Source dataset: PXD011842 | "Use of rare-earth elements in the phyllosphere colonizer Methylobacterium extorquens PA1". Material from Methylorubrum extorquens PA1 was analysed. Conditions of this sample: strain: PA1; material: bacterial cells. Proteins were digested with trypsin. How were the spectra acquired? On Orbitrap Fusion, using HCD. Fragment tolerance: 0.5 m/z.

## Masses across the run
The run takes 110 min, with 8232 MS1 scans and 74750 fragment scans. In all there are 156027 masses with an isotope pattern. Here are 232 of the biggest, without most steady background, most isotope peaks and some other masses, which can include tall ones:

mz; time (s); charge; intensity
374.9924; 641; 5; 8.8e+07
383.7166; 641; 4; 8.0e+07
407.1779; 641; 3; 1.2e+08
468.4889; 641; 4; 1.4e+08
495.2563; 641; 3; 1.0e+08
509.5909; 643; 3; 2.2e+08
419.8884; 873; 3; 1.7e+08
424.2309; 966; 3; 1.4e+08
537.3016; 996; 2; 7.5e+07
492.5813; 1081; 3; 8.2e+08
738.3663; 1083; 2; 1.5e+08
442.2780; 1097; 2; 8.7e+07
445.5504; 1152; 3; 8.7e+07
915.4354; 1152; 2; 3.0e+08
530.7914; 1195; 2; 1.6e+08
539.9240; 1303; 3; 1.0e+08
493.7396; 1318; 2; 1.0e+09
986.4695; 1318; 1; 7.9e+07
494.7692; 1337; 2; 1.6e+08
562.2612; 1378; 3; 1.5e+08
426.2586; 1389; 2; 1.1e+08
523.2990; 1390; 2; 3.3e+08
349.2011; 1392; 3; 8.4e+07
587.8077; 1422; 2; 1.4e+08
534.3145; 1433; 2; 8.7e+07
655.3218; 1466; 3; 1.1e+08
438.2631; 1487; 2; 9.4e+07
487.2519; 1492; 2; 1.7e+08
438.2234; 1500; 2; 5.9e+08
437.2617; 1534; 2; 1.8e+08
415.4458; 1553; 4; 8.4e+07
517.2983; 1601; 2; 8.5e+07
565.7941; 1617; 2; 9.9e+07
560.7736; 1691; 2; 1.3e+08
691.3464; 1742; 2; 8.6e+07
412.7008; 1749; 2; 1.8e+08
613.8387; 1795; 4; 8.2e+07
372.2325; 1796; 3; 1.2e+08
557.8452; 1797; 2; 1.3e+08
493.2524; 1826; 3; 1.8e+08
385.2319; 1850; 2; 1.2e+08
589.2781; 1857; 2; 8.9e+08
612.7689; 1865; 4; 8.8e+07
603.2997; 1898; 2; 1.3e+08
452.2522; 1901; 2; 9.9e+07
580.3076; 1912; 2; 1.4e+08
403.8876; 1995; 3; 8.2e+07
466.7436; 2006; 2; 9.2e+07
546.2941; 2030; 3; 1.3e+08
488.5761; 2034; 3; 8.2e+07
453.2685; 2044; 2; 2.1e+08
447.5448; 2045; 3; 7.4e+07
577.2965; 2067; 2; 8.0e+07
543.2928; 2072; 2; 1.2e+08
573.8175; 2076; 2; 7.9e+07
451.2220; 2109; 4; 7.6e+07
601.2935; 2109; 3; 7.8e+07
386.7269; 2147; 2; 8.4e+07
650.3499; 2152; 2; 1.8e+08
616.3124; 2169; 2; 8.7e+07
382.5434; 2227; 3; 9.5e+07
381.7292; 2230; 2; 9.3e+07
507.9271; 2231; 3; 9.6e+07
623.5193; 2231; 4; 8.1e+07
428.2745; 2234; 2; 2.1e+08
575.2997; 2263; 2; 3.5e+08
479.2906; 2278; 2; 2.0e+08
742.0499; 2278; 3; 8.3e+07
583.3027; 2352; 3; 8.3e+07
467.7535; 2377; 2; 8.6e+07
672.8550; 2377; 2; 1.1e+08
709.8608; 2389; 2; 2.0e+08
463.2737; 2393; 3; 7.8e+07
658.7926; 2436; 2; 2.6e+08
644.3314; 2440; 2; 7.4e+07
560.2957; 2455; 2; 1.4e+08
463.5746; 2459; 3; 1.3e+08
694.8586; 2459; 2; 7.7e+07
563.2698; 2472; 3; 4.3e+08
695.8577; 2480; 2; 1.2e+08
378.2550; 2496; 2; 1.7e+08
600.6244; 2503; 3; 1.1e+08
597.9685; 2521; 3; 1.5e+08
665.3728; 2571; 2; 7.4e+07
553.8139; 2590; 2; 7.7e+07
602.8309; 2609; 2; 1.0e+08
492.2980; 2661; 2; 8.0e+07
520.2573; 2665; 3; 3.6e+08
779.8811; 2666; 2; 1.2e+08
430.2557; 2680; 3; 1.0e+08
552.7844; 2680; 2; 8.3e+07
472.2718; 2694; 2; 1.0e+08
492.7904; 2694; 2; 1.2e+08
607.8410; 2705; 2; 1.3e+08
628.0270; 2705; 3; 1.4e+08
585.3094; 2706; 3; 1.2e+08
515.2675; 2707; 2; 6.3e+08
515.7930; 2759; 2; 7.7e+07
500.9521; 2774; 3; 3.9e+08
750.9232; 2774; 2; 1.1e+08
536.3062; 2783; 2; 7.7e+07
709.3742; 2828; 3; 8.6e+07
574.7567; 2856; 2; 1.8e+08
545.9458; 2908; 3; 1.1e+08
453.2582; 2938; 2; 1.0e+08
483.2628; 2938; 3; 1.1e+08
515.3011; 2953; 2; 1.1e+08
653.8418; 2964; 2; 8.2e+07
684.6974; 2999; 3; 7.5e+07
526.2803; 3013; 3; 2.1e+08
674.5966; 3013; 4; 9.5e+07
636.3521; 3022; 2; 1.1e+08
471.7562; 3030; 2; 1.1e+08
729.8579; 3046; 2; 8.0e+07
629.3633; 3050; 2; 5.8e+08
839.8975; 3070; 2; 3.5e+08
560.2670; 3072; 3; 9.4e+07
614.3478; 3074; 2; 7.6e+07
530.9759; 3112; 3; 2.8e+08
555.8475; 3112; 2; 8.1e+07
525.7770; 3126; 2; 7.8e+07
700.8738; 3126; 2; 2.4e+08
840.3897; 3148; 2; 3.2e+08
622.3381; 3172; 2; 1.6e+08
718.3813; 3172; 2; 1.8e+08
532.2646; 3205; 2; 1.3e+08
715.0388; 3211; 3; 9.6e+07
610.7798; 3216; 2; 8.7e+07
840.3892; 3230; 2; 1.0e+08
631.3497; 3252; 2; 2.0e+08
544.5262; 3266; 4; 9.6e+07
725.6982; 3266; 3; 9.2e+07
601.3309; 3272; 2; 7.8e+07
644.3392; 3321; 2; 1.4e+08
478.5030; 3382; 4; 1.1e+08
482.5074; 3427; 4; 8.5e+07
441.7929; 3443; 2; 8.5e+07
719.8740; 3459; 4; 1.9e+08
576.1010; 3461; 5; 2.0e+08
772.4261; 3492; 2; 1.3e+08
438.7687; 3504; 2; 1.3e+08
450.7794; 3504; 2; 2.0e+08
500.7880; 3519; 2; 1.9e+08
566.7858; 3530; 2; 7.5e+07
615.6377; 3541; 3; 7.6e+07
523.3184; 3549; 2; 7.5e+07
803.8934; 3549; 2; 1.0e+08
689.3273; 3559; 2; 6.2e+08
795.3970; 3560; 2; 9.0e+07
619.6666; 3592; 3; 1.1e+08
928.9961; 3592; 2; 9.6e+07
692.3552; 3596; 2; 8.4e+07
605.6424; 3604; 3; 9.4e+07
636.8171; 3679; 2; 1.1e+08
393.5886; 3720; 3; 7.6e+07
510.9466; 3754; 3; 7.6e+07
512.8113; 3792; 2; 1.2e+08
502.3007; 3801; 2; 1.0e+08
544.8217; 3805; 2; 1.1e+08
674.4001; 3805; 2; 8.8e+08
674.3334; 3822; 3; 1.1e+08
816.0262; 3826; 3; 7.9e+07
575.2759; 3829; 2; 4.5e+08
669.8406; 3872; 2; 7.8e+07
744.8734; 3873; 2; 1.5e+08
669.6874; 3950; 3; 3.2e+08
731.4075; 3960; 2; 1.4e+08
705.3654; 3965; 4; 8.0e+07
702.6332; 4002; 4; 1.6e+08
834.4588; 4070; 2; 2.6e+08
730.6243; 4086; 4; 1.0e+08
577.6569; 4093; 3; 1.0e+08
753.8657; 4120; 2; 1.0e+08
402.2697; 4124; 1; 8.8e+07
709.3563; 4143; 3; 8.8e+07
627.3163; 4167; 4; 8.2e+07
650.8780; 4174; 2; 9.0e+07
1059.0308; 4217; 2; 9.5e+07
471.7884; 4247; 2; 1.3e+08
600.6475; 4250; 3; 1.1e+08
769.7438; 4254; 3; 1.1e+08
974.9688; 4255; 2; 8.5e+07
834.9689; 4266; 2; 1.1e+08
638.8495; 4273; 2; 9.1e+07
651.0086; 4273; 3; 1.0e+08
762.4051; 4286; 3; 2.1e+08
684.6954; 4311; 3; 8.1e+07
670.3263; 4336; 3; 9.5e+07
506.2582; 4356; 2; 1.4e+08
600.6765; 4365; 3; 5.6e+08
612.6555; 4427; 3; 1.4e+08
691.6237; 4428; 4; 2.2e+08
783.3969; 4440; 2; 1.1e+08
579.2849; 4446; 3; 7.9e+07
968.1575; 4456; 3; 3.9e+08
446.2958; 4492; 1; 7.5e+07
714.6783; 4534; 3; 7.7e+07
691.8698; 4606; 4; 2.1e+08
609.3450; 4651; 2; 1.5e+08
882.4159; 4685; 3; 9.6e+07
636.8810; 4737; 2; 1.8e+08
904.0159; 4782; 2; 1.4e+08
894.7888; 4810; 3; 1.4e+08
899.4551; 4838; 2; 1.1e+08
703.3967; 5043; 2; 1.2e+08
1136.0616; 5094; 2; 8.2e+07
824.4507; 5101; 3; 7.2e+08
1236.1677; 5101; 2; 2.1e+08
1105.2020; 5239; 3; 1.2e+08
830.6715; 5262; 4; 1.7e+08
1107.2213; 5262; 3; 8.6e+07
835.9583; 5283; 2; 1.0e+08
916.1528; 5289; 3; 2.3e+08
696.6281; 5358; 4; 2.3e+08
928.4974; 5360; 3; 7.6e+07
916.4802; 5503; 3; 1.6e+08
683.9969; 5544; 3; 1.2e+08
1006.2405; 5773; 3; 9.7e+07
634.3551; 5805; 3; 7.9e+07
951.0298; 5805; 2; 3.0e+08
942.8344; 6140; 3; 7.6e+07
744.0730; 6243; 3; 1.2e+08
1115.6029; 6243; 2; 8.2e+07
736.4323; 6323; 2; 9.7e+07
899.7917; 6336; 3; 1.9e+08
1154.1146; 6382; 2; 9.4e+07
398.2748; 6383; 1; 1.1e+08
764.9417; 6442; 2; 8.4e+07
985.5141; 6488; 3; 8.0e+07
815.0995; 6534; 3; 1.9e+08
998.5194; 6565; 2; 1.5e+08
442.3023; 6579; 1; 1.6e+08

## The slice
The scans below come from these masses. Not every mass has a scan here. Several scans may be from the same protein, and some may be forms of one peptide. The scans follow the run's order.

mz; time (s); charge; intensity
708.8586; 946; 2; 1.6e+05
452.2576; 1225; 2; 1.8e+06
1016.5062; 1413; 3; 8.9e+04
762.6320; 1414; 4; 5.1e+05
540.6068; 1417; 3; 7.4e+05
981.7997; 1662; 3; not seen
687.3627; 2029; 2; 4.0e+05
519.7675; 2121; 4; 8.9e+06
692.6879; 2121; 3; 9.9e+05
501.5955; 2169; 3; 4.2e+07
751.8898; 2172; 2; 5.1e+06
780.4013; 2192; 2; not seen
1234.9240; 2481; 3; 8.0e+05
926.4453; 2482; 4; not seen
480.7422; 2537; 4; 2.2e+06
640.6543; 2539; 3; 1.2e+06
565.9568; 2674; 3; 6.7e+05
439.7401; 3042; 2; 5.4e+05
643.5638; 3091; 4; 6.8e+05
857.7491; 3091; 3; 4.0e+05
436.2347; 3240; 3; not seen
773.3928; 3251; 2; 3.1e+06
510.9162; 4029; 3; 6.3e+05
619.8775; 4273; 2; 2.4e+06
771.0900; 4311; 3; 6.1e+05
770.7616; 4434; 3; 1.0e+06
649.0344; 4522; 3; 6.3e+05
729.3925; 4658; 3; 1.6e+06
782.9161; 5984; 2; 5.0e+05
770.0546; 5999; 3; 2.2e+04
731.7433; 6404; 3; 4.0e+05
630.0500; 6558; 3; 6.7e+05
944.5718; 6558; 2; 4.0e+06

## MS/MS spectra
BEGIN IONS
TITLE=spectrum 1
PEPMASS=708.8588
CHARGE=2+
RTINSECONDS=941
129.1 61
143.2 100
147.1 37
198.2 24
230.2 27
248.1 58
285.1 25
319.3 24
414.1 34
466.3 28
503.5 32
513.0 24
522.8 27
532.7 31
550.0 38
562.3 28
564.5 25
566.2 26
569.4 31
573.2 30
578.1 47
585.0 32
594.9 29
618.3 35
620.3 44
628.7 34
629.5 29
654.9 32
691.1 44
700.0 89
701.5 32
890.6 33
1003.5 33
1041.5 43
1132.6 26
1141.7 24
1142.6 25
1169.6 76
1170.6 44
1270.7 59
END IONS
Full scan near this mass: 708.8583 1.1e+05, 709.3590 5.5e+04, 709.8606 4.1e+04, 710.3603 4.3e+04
Match: [Carbamidomethyl]-LNEIRDNEGATK
Probability correct: 70%
Could also be: none
Source protein: Large ribosomal subunit protein uL15 (rplO, A9W4S1, Methylorubrum extorquens), if the peptide is right
Annotation: 147.1 is y1; 248.1 is y2; 319.3 is y3; 890.6 is y8; 1003.5 is y9; 1132.6 is y10; 285.1 is b2; 414.1 is b3; 1041.5 is b8; 550.0 is b9 2+; 1169.6 is b10; 1270.7 is b11; 129.1 is y1-H2O; 230.2 is y2-H2O; 143.2 is a1; 700.0 is precursor-H2O 2+; 1170.6 is b10 iso1

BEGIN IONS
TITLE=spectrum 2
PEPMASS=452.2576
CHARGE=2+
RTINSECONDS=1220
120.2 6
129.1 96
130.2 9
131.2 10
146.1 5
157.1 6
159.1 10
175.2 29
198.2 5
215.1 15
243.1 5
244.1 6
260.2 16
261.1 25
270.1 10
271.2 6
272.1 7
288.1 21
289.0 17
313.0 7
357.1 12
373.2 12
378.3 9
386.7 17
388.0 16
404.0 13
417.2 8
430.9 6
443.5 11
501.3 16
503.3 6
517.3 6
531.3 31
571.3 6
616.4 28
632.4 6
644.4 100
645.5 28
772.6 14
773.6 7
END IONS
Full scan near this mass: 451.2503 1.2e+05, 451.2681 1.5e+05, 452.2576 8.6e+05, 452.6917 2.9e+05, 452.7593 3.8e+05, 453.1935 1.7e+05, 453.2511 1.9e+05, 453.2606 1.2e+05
Match: MKLNEIR
Probability correct: 99%
Could also be: none
Source protein: Large ribosomal subunit protein uL15 (rplO, A9W4S1, Methylorubrum extorquens)
Annotation: 175.2 is y1; 288.1 is y2; 417.2 is y3; 531.3 is y4; 644.4 is y5; 772.6 is y6; 386.7 is y6 2+; 260.2 is b2; 373.2 is b3; 244.1 is b4 2+; 616.4 is b5; 157.1 is y1-H2O; 270.1 is y2-H2O; 243.1 is b2-NH3; 443.5 is precursor-H2O 2+; 645.5 is y5 iso1; 773.6 is y6 iso1

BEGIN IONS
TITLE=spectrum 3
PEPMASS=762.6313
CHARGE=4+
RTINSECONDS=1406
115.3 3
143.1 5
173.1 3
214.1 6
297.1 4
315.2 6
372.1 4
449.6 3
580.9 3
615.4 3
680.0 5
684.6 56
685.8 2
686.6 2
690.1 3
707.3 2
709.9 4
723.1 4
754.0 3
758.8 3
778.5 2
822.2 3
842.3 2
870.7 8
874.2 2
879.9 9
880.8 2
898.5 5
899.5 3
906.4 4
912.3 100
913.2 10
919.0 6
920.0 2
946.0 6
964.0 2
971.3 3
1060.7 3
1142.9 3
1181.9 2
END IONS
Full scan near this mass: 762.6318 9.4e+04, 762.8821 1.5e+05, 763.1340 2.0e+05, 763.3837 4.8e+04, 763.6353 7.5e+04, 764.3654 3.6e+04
Match: AAATPPQQATAVSNPSGKTEGGKPADGGEPQK
Probability correct: 90%
Could also be: none
Source protein: Uncharacterized protein (Mchl_0425, B7L083, Methylorubrum extorquens)
Annotation: 372.1 is y3; 615.4 is y6; 898.5 is y9; 778.5 is y16 2+; 870.7 is y18 2+; 879.9 is y27 3+; 143.1 is b2; 214.1 is b3; 315.2 is b4; 899.5 is y9 iso1

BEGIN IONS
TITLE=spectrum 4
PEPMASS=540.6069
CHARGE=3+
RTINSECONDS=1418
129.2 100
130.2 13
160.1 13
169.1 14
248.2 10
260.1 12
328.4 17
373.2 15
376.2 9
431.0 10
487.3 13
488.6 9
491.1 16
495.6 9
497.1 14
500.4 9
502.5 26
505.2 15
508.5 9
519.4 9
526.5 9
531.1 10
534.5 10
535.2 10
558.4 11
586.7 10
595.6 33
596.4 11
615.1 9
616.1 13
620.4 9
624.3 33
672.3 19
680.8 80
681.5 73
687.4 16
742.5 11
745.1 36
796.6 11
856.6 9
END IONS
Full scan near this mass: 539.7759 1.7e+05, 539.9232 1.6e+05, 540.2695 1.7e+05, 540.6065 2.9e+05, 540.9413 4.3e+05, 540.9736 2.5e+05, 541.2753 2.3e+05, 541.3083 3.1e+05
Compared with scan 2, the neutral mass is about 716.30 Da heavier. Shared peaks include scan 2's b2 and b3. Moved by the same mass, divided by the ion's charge: that scan's y6 2+ to 745.1 (y13 2+ here).
Match: MKLNEIRDN[Deamidated]EGATK
Probability correct: 95%
Could also be: none
Source protein: Large ribosomal subunit protein uL15 (rplO, A9W4S1, Methylorubrum extorquens)
Annotation: 248.2 is y2; 160.1 is y3 2+; 376.2 is y4; 505.2 is y5; 620.4 is y6; 624.3 is y11 2+; 680.8 is y12 2+; 745.1 is y13 2+; 497.1 is y13 3+; 260.1 is b2; 373.2 is b3; 487.3 is b4; 129.2 is y1-H2O; 558.4 is b9 2+ or y10-H2O 2+

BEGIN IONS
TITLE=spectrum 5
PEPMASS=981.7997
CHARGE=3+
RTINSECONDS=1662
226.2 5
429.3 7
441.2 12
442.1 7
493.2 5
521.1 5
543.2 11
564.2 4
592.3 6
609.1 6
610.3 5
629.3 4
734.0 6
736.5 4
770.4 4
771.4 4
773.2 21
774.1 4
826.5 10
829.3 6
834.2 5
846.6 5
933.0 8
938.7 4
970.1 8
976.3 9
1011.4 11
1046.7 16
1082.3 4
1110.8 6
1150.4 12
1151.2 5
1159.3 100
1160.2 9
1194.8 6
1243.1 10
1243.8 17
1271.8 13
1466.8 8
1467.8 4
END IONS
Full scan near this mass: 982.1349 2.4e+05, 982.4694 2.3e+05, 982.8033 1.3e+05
Match: ETGNGPAPGAATNNPKPEAATGNPADNPNAK
Probability correct: 90%
Could also be: none
Source protein: Uncharacterized protein (Mchl_0425, B7L083, Methylorubrum extorquens)
Annotation: 429.3 is y4; 543.2 is y5; 826.5 is y8; 1466.8 is y15; 734.0 is y15 2+; 846.6 is y17 2+; 1011.4 is y20 2+; 1046.7 is y21 2+; 1082.3 is y22 2+; 1110.8 is y23 2+; 1159.3 is y24 2+; 773.2 is y24 3+; 1194.8 is y25 2+; 1243.1 is y26 2+; 829.3 is y26 3+; 1271.8 is y27 2+; 1150.4 is y24-H2O 2+; 441.2 is b5-H2O; 1467.8 is y15 iso1

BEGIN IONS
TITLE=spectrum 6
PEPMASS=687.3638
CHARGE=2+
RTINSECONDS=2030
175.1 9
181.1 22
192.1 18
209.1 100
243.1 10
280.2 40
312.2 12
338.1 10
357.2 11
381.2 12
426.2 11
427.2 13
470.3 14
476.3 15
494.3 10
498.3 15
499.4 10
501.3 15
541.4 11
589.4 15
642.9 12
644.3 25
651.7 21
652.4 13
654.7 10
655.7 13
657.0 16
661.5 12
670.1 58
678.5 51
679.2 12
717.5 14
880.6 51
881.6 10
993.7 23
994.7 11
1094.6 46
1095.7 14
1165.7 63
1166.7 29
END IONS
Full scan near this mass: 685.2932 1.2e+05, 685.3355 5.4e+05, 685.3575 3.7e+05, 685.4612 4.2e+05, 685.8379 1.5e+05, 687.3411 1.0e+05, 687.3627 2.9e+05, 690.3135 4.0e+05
Match: AHATLYQTALER
Probability correct: 99%
Could also be: none
Source protein: Alpha/beta hydrolase (KEC54_00270, A0AAX3WH99, Methylorubrum extorquens)
Annotation: 175.1 is y1; 589.4 is y5; 717.5 is y6; 880.6 is y7; 993.7 is y8; 1094.6 is y9; 1165.7 is y10; 209.1 is b2; 280.2 is b3; 381.2 is b4; 494.3 is b5; 476.3 is b5-H2O; 181.1 is a2; 678.5 is precursor-H2O 2+; 679.2 is precursor-NH3 2+; 881.6 is y7 iso1; 994.7 is y8 iso1; 1095.7 is y9 iso1; 1166.7 is y10 iso1

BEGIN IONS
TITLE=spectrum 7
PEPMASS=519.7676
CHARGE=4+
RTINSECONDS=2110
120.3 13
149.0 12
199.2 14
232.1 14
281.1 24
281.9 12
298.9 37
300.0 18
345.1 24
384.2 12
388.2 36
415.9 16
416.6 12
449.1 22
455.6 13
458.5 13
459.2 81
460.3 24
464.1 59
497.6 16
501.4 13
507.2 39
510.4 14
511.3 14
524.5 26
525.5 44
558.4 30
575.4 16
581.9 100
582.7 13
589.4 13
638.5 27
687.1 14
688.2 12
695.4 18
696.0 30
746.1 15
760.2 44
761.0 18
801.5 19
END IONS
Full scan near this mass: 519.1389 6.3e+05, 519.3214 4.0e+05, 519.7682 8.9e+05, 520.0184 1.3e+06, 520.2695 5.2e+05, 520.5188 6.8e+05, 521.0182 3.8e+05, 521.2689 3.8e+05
Match: RGFNNIHAHDLNEVNLGR
Probability correct: 99%
Could also be: none
Source protein: Large ribosomal subunit protein uL15 (rplO, A9W4S1, Methylorubrum extorquens)
Annotation: 232.1 is y2; 345.1 is y3; 459.2 is y4; 558.4 is y5; 589.4 is b5; 524.5 is b9 2+; 581.9 is b10 2+; 388.2 is b10 3+; 638.5 is b11 2+; 695.4 is b12 2+; 464.1 is b12 3+; 760.2 is b13 2+; 507.2 is b13 3+; 801.5 is y7 or y14 2+; 120.3 is immonium F; 460.3 is y4 iso1

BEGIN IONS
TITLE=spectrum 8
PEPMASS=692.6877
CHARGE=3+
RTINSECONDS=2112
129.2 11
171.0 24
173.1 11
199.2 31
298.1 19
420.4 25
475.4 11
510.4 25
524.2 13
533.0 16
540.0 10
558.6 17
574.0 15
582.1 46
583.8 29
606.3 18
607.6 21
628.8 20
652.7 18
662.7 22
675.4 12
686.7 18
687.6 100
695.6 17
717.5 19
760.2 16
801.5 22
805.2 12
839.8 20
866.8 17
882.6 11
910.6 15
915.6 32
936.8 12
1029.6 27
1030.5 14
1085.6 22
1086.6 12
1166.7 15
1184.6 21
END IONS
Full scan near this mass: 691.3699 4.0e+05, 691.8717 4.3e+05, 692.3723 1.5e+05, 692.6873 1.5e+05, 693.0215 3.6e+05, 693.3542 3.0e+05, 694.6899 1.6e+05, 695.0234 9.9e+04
The same neutral mass as scan 7, in a different charge state and at about the same time. The peaks in common include scan 7's b10 2+, b12 2+, b13 2+ and y5.
Match: RGFNNIHAHDLNEVNLGR
Probability correct: 99%
Could also be: none
Source protein: Large ribosomal subunit protein uL15 (rplO, A9W4S1, Methylorubrum extorquens)
Annotation: 558.6 is y5; 687.6 is y6; 1166.7 is y10; 475.4 is b4; 839.8 is b7; 910.6 is b8; 582.1 is b10 2+; 695.6 is b12 2+; 760.2 is b13 2+; 866.8 is b15 2+; 686.7 is b12-H2O 2+; 129.2 is a1; 882.6 is a8; 420.4 is b7 2+ or b11-H2O 3+; 801.5 is y7 or y14 2+; 1029.6 is y9 or b9-H2O

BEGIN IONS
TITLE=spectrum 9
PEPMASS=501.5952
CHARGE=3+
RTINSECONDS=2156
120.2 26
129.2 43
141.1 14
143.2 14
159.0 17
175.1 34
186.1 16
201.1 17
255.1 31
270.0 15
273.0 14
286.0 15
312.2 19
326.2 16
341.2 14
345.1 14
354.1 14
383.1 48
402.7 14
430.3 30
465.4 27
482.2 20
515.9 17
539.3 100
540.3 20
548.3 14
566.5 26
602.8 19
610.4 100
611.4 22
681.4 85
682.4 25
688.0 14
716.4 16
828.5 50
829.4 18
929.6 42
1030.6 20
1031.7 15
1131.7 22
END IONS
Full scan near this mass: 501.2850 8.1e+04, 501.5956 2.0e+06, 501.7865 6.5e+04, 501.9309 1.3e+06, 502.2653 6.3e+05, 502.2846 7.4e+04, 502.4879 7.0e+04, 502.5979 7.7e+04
Match: AGGSVTTTFAAGVAHR
Probability correct: 99%
Could also be: none
Source protein: Large ribosomal subunit protein uL15 (rplO, A9W4S1, Methylorubrum extorquens)
Annotation: 175.1 is y1; 312.2 is y2; 383.1 is y3; 539.3 is y5; 610.4 is y6; 681.4 is y7; 828.5 is y8; 929.6 is y9; 1030.6 is y10; 515.9 is y10 2+; 1131.7 is y11; 566.5 is y11 2+; 688.0 is y14 2+; 716.4 is y15 2+; 129.2 is b2; 186.1 is b3; 273.0 is b4; 255.1 is b4-H2O; 402.7 is b9-H2O 2+; 465.4 is y9 2+ or y4-NH3; 120.2 is immonium F; 540.3 is y5 iso1; 611.4 is y6 iso1; 682.4 is y7 iso1; 829.4 is y8 iso1; 1031.7 is y10 iso1

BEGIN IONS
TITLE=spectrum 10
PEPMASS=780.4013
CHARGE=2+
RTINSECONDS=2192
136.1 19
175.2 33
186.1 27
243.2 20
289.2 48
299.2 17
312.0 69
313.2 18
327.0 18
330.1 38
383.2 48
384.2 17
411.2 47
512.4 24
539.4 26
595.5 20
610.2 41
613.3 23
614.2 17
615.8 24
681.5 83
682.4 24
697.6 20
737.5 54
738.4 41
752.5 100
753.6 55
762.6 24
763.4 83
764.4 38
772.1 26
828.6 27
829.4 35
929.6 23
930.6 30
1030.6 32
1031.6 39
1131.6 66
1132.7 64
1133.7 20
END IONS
Relative to scan 9, this peptide measures about 57.02 Da heavier. Recurring here: scan 9's y3, y5, y6, y7, y8, y9, y10 and y11. Shifted by that mass: that scan's b2 to 186.1, b3 to 243.2, b4 to 330.1.
Match: [Carbamidomethyl]-AGGSVTTTFAAGVAHR
Probability correct: 70%
Could also be: none
Source protein: Large ribosomal subunit protein uL15 (rplO, A9W4S1, Methylorubrum extorquens), if the peptide is right
Annotation: 175.2 is y1; 383.2 is y3; 539.4 is y5; 610.2 is y6; 681.5 is y7; 828.6 is y8; 929.6 is y9; 1030.6 is y10; 1131.6 is y11; 615.8 is y12 2+; 186.1 is b2; 243.2 is b3; 330.1 is b4; 411.2 is b5-H2O; 512.4 is b6-H2O; 613.3 is b7-H2O; 312.0 is y2 or b4-H2O; 384.2 is y3 iso1; 682.4 is y7 iso1

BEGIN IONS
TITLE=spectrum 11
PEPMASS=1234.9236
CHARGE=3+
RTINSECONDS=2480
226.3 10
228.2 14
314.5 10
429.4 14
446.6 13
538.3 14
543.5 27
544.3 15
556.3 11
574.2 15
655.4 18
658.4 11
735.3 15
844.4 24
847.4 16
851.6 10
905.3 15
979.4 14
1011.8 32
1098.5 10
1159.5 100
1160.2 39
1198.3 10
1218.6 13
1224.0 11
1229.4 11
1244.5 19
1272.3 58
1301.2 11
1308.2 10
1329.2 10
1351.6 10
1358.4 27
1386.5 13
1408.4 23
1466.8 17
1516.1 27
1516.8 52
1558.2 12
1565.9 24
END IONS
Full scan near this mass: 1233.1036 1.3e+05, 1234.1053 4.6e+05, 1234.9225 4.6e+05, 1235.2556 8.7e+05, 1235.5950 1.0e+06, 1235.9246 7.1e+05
Relative to scan 5, the neutral mass is about 759.37 Da heavier. The peaks in common include that scan's y4, y5, y15 and y24 2+.
Match: TSGLSGAVSETGNGPAPGAATNNPKPEAATGNPADNPNAK
Probability correct: 90%
Could also be: none
Source protein: Uncharacterized protein (Mchl_0425, B7L083, Methylorubrum extorquens)
Annotation: 429.4 is y4; 543.5 is y5; 658.4 is y6; 1098.5 is y11; 1466.8 is y15; 1159.5 is y24 2+; 905.3 is y29 3+; 1516.1 is y32 2+; 574.2 is b7; 1218.6 is b14; 1386.5 is b16; 979.4 is y10-H2O; 1351.6 is y14-H2O; 228.2 is b3-H2O; 556.3 is b7-H2O; 655.4 is b8-H2O; 1229.4 is precursor-H2O 3+

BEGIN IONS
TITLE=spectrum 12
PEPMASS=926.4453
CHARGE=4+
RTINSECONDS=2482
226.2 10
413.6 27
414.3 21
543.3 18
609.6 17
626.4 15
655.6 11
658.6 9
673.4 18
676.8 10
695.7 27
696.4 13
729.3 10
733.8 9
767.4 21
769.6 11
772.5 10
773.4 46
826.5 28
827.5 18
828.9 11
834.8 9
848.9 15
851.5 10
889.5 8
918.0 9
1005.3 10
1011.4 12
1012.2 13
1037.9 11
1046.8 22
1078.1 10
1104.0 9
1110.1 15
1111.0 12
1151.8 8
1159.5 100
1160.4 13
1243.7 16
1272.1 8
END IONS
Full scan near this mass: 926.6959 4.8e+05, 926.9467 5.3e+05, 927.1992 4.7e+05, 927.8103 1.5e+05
Relative to scan 5, this peptide measures about 759.37 Da heavier. Recurring here: scan 5's y5, y8, y20 2+, y21 2+, y24 2+ and y24 3+.
Match: TSGLSGAVSETGNGPAPGAATNNPKPEAATGNPADNPNAK
Probability correct: 90%
Could also be: none
Source protein: Uncharacterized protein (Mchl_0425, B7L083, Methylorubrum extorquens)
Annotation: 543.3 is y5; 729.3 is y7; 826.5 is y8; 1011.4 is y20 2+; 1046.8 is y21 2+; 1159.5 is y24 2+; 773.4 is y24 3+; 673.4 is b8; 889.5 is b10; 658.6 is y6 or b15 2+; 827.5 is y8 iso1

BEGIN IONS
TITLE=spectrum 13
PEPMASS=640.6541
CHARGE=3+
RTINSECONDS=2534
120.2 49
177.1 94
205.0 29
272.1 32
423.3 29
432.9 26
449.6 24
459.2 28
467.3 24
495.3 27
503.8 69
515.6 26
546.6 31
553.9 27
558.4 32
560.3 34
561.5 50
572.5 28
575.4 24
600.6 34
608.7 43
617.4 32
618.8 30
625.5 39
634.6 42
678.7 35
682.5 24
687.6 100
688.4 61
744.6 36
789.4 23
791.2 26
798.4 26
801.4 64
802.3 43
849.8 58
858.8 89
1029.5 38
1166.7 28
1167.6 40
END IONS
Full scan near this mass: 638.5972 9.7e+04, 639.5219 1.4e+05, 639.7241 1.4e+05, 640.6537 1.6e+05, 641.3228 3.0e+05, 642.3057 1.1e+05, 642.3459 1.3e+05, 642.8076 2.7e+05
Against scan 8, the neutral mass is about 156.10 Da lighter. Recurring here: that scan's y5, y6 and y10. Moved by the same mass, divided by the ion's charge: scan 8's b10 2+ to 503.8 (b9 2+ here), b12 2+ to 617.4 (b11 2+ here).
Match: GFNNIHAHDLNEVNLGR
Probability correct: 99%
Could also be: none
Source protein: Large ribosomal subunit protein uL15 (rplO, A9W4S1, Methylorubrum extorquens)
Annotation: 558.4 is y5; 687.6 is y6; 1029.5 is y9; 515.6 is y9 2+; 1166.7 is y10; 744.6 is y13 2+; 858.8 is y15 2+; 205.0 is b2; 546.6 is b5; 503.8 is b9 2+; 560.3 is b10 2+; 617.4 is b11 2+; 177.1 is a2; 459.2 is y4 or y12 3+; 801.4 is y7 or y14 2+; 634.6 is precursor-H2O 3+; 120.2 is immonium F

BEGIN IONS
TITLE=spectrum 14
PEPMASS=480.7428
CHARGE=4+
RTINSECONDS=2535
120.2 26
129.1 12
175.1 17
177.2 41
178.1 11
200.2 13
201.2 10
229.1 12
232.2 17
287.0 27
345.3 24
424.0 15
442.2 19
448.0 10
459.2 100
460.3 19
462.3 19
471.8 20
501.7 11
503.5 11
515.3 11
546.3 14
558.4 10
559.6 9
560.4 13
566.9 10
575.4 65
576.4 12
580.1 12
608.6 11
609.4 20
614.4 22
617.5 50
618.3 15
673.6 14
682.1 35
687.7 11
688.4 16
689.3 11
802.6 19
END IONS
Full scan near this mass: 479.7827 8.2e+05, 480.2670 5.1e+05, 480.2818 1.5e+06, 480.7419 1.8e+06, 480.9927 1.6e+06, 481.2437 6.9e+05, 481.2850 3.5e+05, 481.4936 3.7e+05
The same neutral mass as scan 13, in a different charge state and at about the same time. The peaks in common include that scan's b5, b10 2+, b11 2+, y5 and y9 2+.
Match: GFNNIHAHDLNEVNLGR
Probability correct: 99%
Could also be: none
Source protein: Large ribosomal subunit protein uL15 (rplO, A9W4S1, Methylorubrum extorquens)
Annotation: 175.1 is y1; 232.2 is y2; 345.3 is y3; 459.2 is y4; 558.4 is y5; 515.3 is y9 2+; 546.3 is b5; 560.4 is b10 2+; 617.5 is b11 2+; 682.1 is b12 2+; 442.2 is y4-NH3; 177.2 is a2; 120.2 is immonium F; 460.3 is y4 iso1

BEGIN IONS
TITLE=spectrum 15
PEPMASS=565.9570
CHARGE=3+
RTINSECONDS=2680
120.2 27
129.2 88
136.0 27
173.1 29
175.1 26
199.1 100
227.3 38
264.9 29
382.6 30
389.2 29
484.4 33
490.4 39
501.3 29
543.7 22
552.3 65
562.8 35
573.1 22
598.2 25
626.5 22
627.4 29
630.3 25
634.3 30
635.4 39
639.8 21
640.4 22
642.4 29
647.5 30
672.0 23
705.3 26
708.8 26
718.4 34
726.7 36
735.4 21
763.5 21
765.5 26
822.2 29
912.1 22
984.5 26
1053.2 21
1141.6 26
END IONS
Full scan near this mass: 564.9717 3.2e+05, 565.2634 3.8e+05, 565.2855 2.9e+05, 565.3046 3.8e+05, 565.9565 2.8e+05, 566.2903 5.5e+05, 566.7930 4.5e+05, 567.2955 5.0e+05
Match: LLSLKADDNSSYVDR
Probability correct: 99%
Could also be: none
Source protein: Putative pyruvate, phosphate dikinase regulatory protein (BK022_14095, A0A1S1P4X5, Methylorubrum extorquens)
Annotation: 175.1 is y1; 389.2 is y3; 552.3 is y4; 1141.6 is y10; 635.4 is y11 2+; 735.4 is y13 2+; 227.3 is b2; 573.1 is b11 2+; 199.1 is a2; 626.5 is b6 or y11-H2O 2+; 136.0 is immonium Y

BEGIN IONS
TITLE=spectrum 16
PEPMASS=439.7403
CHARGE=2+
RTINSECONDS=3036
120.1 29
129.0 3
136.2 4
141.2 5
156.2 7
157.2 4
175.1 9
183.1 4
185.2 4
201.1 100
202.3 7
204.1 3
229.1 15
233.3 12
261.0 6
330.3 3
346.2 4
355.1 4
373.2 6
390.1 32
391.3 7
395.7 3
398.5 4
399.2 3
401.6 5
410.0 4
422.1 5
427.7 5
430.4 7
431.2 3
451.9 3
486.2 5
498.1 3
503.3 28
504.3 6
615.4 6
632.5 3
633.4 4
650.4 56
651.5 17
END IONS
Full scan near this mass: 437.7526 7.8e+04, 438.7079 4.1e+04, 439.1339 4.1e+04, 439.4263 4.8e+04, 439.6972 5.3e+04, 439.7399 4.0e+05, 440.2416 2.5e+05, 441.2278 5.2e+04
Match: DIFLTNR
Probability correct: 95%
Could also be: none
Source protein: prephenate dehydrogenase (KEC54_09150, A0AAX3WJX9, Methylorubrum extorquens)
Annotation: 175.1 is y1; 390.1 is y3; 503.3 is y4; 650.4 is y5; 229.1 is b2; 486.2 is y4-NH3; 633.4 is y5-NH3; 201.1 is a2; 120.1 is immonium F; 391.3 is y3 iso1; 504.3 is y4 iso1; 651.5 is y5 iso1

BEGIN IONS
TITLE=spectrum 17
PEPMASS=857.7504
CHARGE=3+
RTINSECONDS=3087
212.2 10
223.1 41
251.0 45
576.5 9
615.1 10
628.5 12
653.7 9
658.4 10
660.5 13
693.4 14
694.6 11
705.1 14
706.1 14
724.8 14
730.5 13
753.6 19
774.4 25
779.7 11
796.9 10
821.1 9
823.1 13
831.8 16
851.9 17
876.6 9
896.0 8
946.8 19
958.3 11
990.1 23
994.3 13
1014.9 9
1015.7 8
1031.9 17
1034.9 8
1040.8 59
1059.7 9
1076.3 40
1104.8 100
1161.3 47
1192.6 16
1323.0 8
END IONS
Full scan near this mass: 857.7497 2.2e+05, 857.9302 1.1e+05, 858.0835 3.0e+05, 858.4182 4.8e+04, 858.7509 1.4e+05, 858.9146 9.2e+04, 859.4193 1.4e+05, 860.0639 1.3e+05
Match: SYLGATSTERPGAQHMLNAEYFK
Probability correct: 99%
Could also be: none
Source protein: Putative pyruvate, phosphate dikinase regulatory protein (BK022_14095, A0A1S1P4X5, Methylorubrum extorquens)
Annotation: 705.1 is y12 2+; 753.6 is y13 2+; 831.8 is y14 2+; 896.0 is y15 2+; 946.8 is y16 2+; 990.1 is y17 2+; 660.5 is y17 3+; 1040.8 is y18 2+; 1076.3 is y19 2+; 1104.8 is y20 2+; 1161.3 is y21 2+; 774.4 is y21 3+; 251.0 is b2; 958.3 is b18 2+; 706.1 is b20 3+; 223.1 is a2; 851.9 is precursor-H2O 3+

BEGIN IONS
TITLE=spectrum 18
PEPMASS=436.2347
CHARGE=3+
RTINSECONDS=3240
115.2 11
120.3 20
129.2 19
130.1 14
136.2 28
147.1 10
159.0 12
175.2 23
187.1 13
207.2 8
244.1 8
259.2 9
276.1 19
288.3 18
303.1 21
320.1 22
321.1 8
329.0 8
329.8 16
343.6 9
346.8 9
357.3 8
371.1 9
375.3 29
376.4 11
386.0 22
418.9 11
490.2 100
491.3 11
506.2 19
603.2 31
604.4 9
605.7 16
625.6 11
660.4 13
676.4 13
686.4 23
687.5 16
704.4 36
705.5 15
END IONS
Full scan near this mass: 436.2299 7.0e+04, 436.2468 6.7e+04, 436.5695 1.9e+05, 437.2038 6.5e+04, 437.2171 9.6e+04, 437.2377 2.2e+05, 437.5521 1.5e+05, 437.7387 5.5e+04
Match: YRWPTIDVTR
Probability correct: 99%
Could also be: none
Source protein: Putative pyruvate, phosphate dikinase regulatory protein (BK022_14095, A0A1S1P4X5, Methylorubrum extorquens)
Annotation: 175.2 is y1; 276.1 is y2; 375.3 is y3; 490.2 is y4; 704.4 is y6; 320.1 is b2; 506.2 is b3; 357.3 is y3-H2O; 303.1 is b2-NH3; 343.6 is b5-H2O 2+ or y6-H2O 2+; 603.2 is b4 or y5; 686.4 is y6-H2O or b5-H2O; 159.0 is immonium W; 491.3 is y4 iso1; 705.5 is y6 iso1

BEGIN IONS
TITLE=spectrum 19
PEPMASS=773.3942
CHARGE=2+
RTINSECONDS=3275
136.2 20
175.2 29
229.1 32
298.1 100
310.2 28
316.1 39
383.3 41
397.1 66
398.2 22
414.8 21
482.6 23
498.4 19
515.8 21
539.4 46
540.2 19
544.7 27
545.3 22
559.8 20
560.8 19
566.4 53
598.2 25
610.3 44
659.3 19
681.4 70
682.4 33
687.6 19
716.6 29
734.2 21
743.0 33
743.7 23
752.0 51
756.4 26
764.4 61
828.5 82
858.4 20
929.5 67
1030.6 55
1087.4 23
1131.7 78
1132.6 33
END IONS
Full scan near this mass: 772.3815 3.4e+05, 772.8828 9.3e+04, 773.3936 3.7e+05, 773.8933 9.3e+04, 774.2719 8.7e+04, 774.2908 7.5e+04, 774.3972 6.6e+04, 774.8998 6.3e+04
Against scan 9, this peptide measures about 43.01 Da heavier. The peaks in common include that scan's y7, y8, y9, y10, y10 2+, y11, y11 2+ and y15 2+. Shifted by that mass: that scan's b3 to 229.1, b4 to 316.1.
Match: [Carbamyl]-AGGSVTTTFAAGVAHR
Probability correct: 90%
Could also be: none
Source protein: Large ribosomal subunit protein uL15 (rplO, A9W4S1, Methylorubrum extorquens)
Annotation: 175.2 is y1; 383.3 is y3; 539.4 is y5; 610.3 is y6; 681.4 is y7; 828.5 is y8; 414.8 is y8 2+; 929.5 is y9; 1030.6 is y10; 515.8 is y10 2+; 1131.7 is y11; 566.4 is y11 2+; 659.3 is y13 2+; 716.6 is y15 2+; 229.1 is b3; 316.1 is b4; 298.1 is b4-H2O; 764.4 is precursor-H2O 2+; 540.2 is y5 iso1; 682.4 is y7 iso1; 1132.6 is y11 iso1

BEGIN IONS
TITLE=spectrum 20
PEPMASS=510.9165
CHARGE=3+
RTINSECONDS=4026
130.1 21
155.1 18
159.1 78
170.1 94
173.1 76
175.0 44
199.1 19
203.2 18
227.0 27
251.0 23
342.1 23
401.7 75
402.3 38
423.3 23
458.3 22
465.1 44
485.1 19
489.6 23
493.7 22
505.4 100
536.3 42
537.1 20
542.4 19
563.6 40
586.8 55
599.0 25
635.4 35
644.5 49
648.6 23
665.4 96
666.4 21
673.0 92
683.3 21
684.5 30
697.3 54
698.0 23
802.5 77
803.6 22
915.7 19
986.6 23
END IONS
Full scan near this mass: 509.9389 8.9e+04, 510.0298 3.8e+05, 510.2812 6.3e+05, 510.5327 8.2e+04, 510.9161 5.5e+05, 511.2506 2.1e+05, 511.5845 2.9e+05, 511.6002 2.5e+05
Match: WGDGEALHELFTR
Probability correct: 99%
Could also be: none
Source protein: prephenate dehydrogenase (KEC54_09150, A0AAX3WJX9, Methylorubrum extorquens)
Annotation: 175.0 is y1; 423.3 is y3; 536.3 is y4; 665.4 is y5; 802.5 is y6; 401.7 is y6 2+; 915.7 is y7; 458.3 is y7 2+; 986.6 is y8; 493.7 is y8 2+; 586.8 is y10 2+; 644.5 is y11 2+; 673.0 is y12 2+; 159.1 is immonium W; 666.4 is y5 iso1; 803.6 is y6 iso1

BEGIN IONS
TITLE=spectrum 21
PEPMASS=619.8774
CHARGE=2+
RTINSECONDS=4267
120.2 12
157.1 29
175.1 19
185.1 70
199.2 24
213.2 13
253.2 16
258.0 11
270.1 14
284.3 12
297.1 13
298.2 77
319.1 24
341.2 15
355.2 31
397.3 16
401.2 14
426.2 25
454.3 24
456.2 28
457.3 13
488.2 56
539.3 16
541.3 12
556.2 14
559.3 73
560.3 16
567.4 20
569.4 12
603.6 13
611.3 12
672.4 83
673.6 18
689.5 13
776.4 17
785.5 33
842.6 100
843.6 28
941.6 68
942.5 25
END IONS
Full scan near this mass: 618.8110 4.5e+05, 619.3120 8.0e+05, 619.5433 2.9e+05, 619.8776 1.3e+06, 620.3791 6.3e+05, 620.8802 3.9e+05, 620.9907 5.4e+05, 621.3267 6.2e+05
Match: ALIVGLIASPER
Probability correct: 99%
Could also be: none
Source protein: Putative pyruvate, phosphate dikinase regulatory protein (BK022_14095, A0A1S1P4X5, Methylorubrum extorquens)
Annotation: 175.1 is y1; 401.2 is y3; 488.2 is y4; 559.3 is y5; 672.4 is y6; 785.5 is y7; 842.6 is y8; 941.6 is y9; 185.1 is b2; 298.2 is b3; 397.3 is b4; 454.3 is b5; 567.4 is b6; 541.3 is y5-H2O; 270.1 is a3; 157.1 is a2 or y1-H2O; 560.3 is y5 iso1; 673.6 is y6 iso1; 843.6 is y8 iso1; 942.5 is y9 iso1

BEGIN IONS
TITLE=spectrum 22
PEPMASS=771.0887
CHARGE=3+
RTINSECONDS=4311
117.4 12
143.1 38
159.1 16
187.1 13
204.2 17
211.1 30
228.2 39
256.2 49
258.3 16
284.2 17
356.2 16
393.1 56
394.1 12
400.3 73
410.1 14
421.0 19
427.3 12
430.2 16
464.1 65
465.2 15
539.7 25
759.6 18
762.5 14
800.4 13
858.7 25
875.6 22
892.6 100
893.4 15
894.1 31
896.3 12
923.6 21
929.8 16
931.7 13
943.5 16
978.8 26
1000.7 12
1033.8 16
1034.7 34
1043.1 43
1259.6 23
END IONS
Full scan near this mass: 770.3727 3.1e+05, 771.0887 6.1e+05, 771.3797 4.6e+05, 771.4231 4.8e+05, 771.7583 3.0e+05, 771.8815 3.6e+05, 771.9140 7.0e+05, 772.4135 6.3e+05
Match: VQQAVDAGKLDAN[Deamidated]AAVTVEALVK
Probability correct: 90%
Could also be: none
Source protein: Large ribosomal subunit protein uL15 (rplO, A9W4S1, Methylorubrum extorquens)
Annotation: 430.2 is y4; 759.6 is y7; 858.7 is y8; 929.8 is y9; 1000.7 is y10; 800.4 is y16 2+; 943.5 is y19 2+; 978.8 is y20 2+; 1043.1 is y21 2+; 228.2 is b2; 356.2 is b3; 427.3 is b4; 211.1 is b2-NH3; 410.1 is b4-NH3; 1033.8 is b21 2+ or y21-H2O 2+

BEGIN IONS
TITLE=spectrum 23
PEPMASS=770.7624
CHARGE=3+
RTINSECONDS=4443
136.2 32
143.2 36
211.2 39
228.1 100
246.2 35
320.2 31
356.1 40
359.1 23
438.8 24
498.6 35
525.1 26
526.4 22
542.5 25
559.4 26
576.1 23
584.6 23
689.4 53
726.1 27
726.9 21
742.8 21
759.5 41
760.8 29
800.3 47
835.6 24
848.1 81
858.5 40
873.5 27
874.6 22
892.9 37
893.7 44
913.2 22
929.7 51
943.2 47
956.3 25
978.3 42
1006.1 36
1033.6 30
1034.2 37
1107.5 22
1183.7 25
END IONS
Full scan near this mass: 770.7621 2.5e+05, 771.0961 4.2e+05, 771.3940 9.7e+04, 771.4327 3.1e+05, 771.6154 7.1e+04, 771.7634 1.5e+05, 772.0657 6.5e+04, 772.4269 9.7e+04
Against scan 22, this peptide measures about 0.98 Da lighter. Shared peaks include scan 22's b2, b3, y7, y8, y9, y16 2+ and y20 2+.
Match: VQQAVDAGKLDANAAVTVEALVK
Probability correct: 99%
Could also be: none
Source protein: Large ribosomal subunit protein uL15 (rplO, A9W4S1, Methylorubrum extorquens)
Annotation: 246.2 is y2; 359.1 is y3; 559.4 is y5; 759.5 is y7; 858.5 is y8; 929.7 is y9; 800.3 is y16 2+; 835.6 is y17 2+; 892.9 is y18 2+; 978.3 is y20 2+; 228.1 is b2; 356.1 is b3; 526.4 is b5; 542.5 is y5-NH3; 1107.5 is b11-H2O

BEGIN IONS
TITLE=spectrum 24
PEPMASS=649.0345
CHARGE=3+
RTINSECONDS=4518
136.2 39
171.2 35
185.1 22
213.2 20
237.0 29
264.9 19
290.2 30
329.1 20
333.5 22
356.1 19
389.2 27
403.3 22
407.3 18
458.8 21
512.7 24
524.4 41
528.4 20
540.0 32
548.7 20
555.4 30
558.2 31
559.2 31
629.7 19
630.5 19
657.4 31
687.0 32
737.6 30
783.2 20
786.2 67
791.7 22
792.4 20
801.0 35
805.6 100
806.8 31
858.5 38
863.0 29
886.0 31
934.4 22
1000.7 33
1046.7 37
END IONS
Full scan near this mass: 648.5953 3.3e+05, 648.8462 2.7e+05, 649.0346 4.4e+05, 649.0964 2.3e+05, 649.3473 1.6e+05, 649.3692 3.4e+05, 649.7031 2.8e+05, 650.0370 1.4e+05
Match: ETGSPTLNVLQPVHALLR
Probability correct: 90%
Could also be: none
Source protein: Putative pyruvate, phosphate dikinase regulatory protein (BK022_14095, A0A1S1P4X5, Methylorubrum extorquens)
Annotation: 805.6 is y7; 403.3 is y7 2+; 1046.7 is y9; 687.0 is y12 2+; 786.2 is y14 2+; 886.0 is b17 2+; 213.2 is b2-H2O; 783.2 is b8-NH3; 737.6 is y13 2+ or b14 2+; 806.8 is y7 iso1

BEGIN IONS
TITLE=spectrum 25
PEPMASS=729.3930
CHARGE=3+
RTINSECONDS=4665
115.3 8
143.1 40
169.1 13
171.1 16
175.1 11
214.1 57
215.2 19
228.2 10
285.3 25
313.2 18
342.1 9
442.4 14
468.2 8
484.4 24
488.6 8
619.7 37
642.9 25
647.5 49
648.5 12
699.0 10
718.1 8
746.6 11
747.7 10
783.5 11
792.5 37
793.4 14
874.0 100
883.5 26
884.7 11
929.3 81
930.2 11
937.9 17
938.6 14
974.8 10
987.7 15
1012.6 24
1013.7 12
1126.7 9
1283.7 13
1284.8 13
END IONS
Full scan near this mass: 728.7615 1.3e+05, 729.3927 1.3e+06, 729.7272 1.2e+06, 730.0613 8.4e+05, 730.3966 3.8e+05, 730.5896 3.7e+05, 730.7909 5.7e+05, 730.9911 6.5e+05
Match: AAAVQYEGISAIEHVYPLVR
Probability correct: 99%
Could also be: none
Source protein: Putative pyruvate, phosphate dikinase regulatory protein (BK022_14095, A0A1S1P4X5, Methylorubrum extorquens)
Annotation: 175.1 is y1; 484.4 is y4; 647.5 is y5; 746.6 is y6; 883.5 is y7; 442.4 is y7 2+; 1012.6 is y8; 1283.7 is y11; 699.0 is y12 2+; 937.9 is y16 2+; 143.1 is b2; 214.1 is b3; 313.2 is b4; 648.5 is y5 iso1; 884.7 is y7 iso1; 1013.7 is y8 iso1; 1284.8 is y11 iso1

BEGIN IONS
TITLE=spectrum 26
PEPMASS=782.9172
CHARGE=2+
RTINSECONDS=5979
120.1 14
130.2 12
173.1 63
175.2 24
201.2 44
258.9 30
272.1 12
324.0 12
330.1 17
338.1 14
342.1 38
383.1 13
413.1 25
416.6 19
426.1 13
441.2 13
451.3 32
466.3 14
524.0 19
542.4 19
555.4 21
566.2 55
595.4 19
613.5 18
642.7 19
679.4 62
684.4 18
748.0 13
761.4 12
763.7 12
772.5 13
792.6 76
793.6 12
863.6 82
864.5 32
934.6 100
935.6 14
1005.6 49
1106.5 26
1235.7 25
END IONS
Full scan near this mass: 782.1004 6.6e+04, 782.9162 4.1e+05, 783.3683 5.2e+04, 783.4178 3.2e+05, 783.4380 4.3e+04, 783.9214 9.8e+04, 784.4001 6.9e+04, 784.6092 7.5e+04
Match: SIEETAAAILDLYR
Probability correct: 99%
Could also be: none
Source protein: Putative pyruvate, phosphate dikinase regulatory protein (BK022_14095, A0A1S1P4X5, Methylorubrum extorquens)
Annotation: 175.2 is y1; 338.1 is y2; 451.3 is y3; 566.2 is y4; 679.4 is y5; 792.6 is y6; 863.6 is y7; 934.6 is y8; 1005.6 is y9; 1106.5 is y10; 1235.7 is y11; 201.2 is b2; 330.1 is b3; 441.2 is b4-H2O; 542.4 is b5-H2O; 613.5 is b6-H2O; 684.4 is b7-H2O; 173.1 is a2; 793.6 is y6 iso1; 864.5 is y7 iso1; 935.6 is y8 iso1

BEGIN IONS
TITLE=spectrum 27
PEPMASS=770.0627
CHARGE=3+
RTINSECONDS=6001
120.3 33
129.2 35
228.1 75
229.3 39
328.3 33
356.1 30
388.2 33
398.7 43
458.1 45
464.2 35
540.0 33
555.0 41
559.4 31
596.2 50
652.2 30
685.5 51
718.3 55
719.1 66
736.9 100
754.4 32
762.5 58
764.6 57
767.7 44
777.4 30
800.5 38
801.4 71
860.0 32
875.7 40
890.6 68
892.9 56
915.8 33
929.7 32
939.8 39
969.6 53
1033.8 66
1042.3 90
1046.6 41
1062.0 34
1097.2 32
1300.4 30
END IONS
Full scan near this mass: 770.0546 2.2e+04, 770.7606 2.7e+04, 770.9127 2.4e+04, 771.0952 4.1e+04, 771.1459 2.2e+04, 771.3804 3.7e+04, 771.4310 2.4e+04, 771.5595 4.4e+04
Match: no reliable match

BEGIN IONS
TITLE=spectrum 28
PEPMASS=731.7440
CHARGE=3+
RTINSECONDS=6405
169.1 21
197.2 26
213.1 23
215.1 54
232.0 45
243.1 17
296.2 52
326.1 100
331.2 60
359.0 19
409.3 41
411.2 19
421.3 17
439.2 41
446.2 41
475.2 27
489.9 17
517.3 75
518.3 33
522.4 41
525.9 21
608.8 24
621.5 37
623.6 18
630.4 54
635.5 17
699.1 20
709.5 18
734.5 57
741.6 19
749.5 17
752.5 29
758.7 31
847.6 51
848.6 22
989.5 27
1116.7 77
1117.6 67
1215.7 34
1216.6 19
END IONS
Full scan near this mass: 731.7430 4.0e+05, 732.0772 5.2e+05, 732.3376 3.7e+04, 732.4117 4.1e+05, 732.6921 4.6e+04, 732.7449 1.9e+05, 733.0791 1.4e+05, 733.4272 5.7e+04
Match: ELTLPVVIIVGADDQIADVGR
Probability correct: 99%
Could also be: none
Source protein: a variant or close relative of Alpha/beta hydrolase (KEC54_00270, A0AAX3WH99, Methylorubrum extorquens)
Annotation: 232.0 is y2; 331.2 is y3; 446.2 is y4; 517.3 is y5; 630.4 is y6; 758.7 is y7; 1116.7 is y11; 1215.7 is y12; 608.8 is y12 2+; 243.1 is b2; 752.5 is b7; 489.9 is b9 2+; 741.6 is y7-NH3; 439.2 is b4-H2O; 635.5 is b6-H2O; 734.5 is b7-H2O; 847.6 is b8-H2O; 709.5 is b14-H2O 2+; 215.1 is a2; 518.3 is y5 iso1; 848.6 is b8-H2O iso1; 1117.6 is y11 iso1; 1216.6 is y12 iso1

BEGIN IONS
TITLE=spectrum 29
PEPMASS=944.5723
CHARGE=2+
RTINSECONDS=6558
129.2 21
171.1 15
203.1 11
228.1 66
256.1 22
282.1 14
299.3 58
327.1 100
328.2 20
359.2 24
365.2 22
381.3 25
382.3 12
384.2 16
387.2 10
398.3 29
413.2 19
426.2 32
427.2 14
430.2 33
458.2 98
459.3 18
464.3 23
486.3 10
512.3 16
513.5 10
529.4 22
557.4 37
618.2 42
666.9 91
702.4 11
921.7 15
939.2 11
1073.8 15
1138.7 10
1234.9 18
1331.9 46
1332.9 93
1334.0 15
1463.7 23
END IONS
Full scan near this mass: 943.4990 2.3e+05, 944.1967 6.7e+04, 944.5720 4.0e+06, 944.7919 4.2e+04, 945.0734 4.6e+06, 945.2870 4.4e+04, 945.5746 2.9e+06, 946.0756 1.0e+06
Match: VAGVVMPPPLLALAALDLK
Probability correct: 90%
Could also be: none
Source protein: a variant or close relative of Uncharacterized protein (Mchl_0425, B7L083, Methylorubrum extorquens)
Annotation: 464.3 is y9 2+; 1234.9 is y12; 618.2 is y12 2+; 1331.9 is y13; 666.9 is y13 2+; 171.1 is b2; 228.1 is b3; 327.1 is b4; 426.2 is b5; 557.4 is b6; 129.2 is y1-H2O; 299.3 is a4; 398.3 is a5; 529.4 is a6

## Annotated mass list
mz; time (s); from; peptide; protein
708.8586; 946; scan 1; [Carbamidomethyl]-LNEIRDNEGATK (uncertain); rplO, if the peptide is right
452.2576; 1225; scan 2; MKLNEIR; rplO
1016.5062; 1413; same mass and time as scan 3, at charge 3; AAATPPQQATAVSNPSGKTEGGKPADGGEPQK; Uncharacterized protein (B7L083)
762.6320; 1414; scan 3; AAATPPQQATAVSNPSGKTEGGKPADGGEPQK; Uncharacterized protein (B7L083)
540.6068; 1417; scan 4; MKLNEIRDN[Deamidated]EGATK; rplO
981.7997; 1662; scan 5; ETGNGPAPGAATNNPKPEAATGNPADNPNAK; Uncharacterized protein (B7L083)
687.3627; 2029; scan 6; AHATLYQTALER; Alpha/beta hydrolase (A0AAX3WH99)
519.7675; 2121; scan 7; RGFNNIHAHDLNEVNLGR; rplO
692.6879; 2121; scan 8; RGFNNIHAHDLNEVNLGR; rplO
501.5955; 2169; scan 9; AGGSVTTTFAAGVAHR; rplO
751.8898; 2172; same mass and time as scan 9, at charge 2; AGGSVTTTFAAGVAHR; rplO
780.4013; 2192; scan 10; [Carbamidomethyl]-AGGSVTTTFAAGVAHR (uncertain); rplO, if the peptide is right
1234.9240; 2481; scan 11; TSGLSGAVSETGNGPAPGAATNNPKPEAATGNPADNPNAK; Uncharacterized protein (B7L083)
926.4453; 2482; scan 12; TSGLSGAVSETGNGPAPGAATNNPKPEAATGNPADNPNAK; Uncharacterized protein (B7L083)
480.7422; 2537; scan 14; GFNNIHAHDLNEVNLGR; rplO
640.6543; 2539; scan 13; GFNNIHAHDLNEVNLGR; rplO
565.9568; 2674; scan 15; LLSLKADDNSSYVDR; Putative pyruvate, phosphate dikinase regulatory protein (A0A1S1P4X5)
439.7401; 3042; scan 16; DIFLTNR; prephenate dehydrogenase (A0AAX3WJX9)
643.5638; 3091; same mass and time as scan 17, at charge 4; SYLGATSTERPGAQHMLNAEYFK; Putative pyruvate, phosphate dikinase regulatory protein (A0A1S1P4X5)
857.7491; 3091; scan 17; SYLGATSTERPGAQHMLNAEYFK; Putative pyruvate, phosphate dikinase regulatory protein (A0A1S1P4X5)
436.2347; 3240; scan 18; YRWPTIDVTR; Putative pyruvate, phosphate dikinase regulatory protein (A0A1S1P4X5)
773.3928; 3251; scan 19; [Carbamyl]-AGGSVTTTFAAGVAHR; rplO
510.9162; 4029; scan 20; WGDGEALHELFTR; prephenate dehydrogenase (A0AAX3WJX9)
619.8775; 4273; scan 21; ALIVGLIASPER; Putative pyruvate, phosphate dikinase regulatory protein (A0A1S1P4X5)
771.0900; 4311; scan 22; VQQAVDAGKLDAN[Deamidated]AAVTVEALVK; rplO
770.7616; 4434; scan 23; VQQAVDAGKLDANAAVTVEALVK; rplO
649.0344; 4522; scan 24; ETGSPTLNVLQPVHALLR; Putative pyruvate, phosphate dikinase regulatory protein (A0A1S1P4X5)
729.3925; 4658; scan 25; AAAVQYEGISAIEHVYPLVR; Putative pyruvate, phosphate dikinase regulatory protein (A0A1S1P4X5)
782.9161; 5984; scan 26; SIEETAAAILDLYR; Putative pyruvate, phosphate dikinase regulatory protein (A0A1S1P4X5)
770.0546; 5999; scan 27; unknown; -
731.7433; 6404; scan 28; ELTLPVVIIVGADDQIADVGR; a variant or close relative of Alpha/beta hydrolase (A0AAX3WH99)
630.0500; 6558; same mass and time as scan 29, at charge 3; VAGVVMPPPLLALAALDLK; a variant or close relative of Uncharacterized protein (B7L083)
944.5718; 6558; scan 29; VAGVVMPPPLLALAALDLK; a variant or close relative of Uncharacterized protein (B7L083)

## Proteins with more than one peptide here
- Scans 2, 4, 7, 8, 9, 13, 14, 19, 22 and 23: 6 peptides of Large ribosomal subunit protein uL15 (rplO, A9W4S1, Methylorubrum extorquens). These scans cover residues 1-14, 63-103 and 144-159 of its 169 residues. Scans 1 and 10 may belong here too.
- Scans 3, 5, 11, 12 and 29: 4 peptides of Uncharacterized protein (Mchl_0425, B7L083, Methylorubrum extorquens) or of its close relatives.
- Scans 6 and 28: 2 peptides of Alpha/beta hydrolase (KEC54_00270, A0AAX3WH99, Methylorubrum extorquens) or of its close relatives.
- Scans 15, 17, 18, 21, 24, 25 and 26: 7 peptides of Putative pyruvate, phosphate dikinase regulatory protein (BK022_14095, A0A1S1P4X5, Methylorubrum extorquens). These scans cover residues 25-44, 82-122, 192-203, 212-226, 243-252 and 254-267 of its 276 residues.
- Scans 16 and 20: 2 peptides of prephenate dehydrogenase (KEC54_09150, A0AAX3WJX9, Methylorubrum extorquens). These scans cover residues 237-243 and 266-278 of its 312 residues.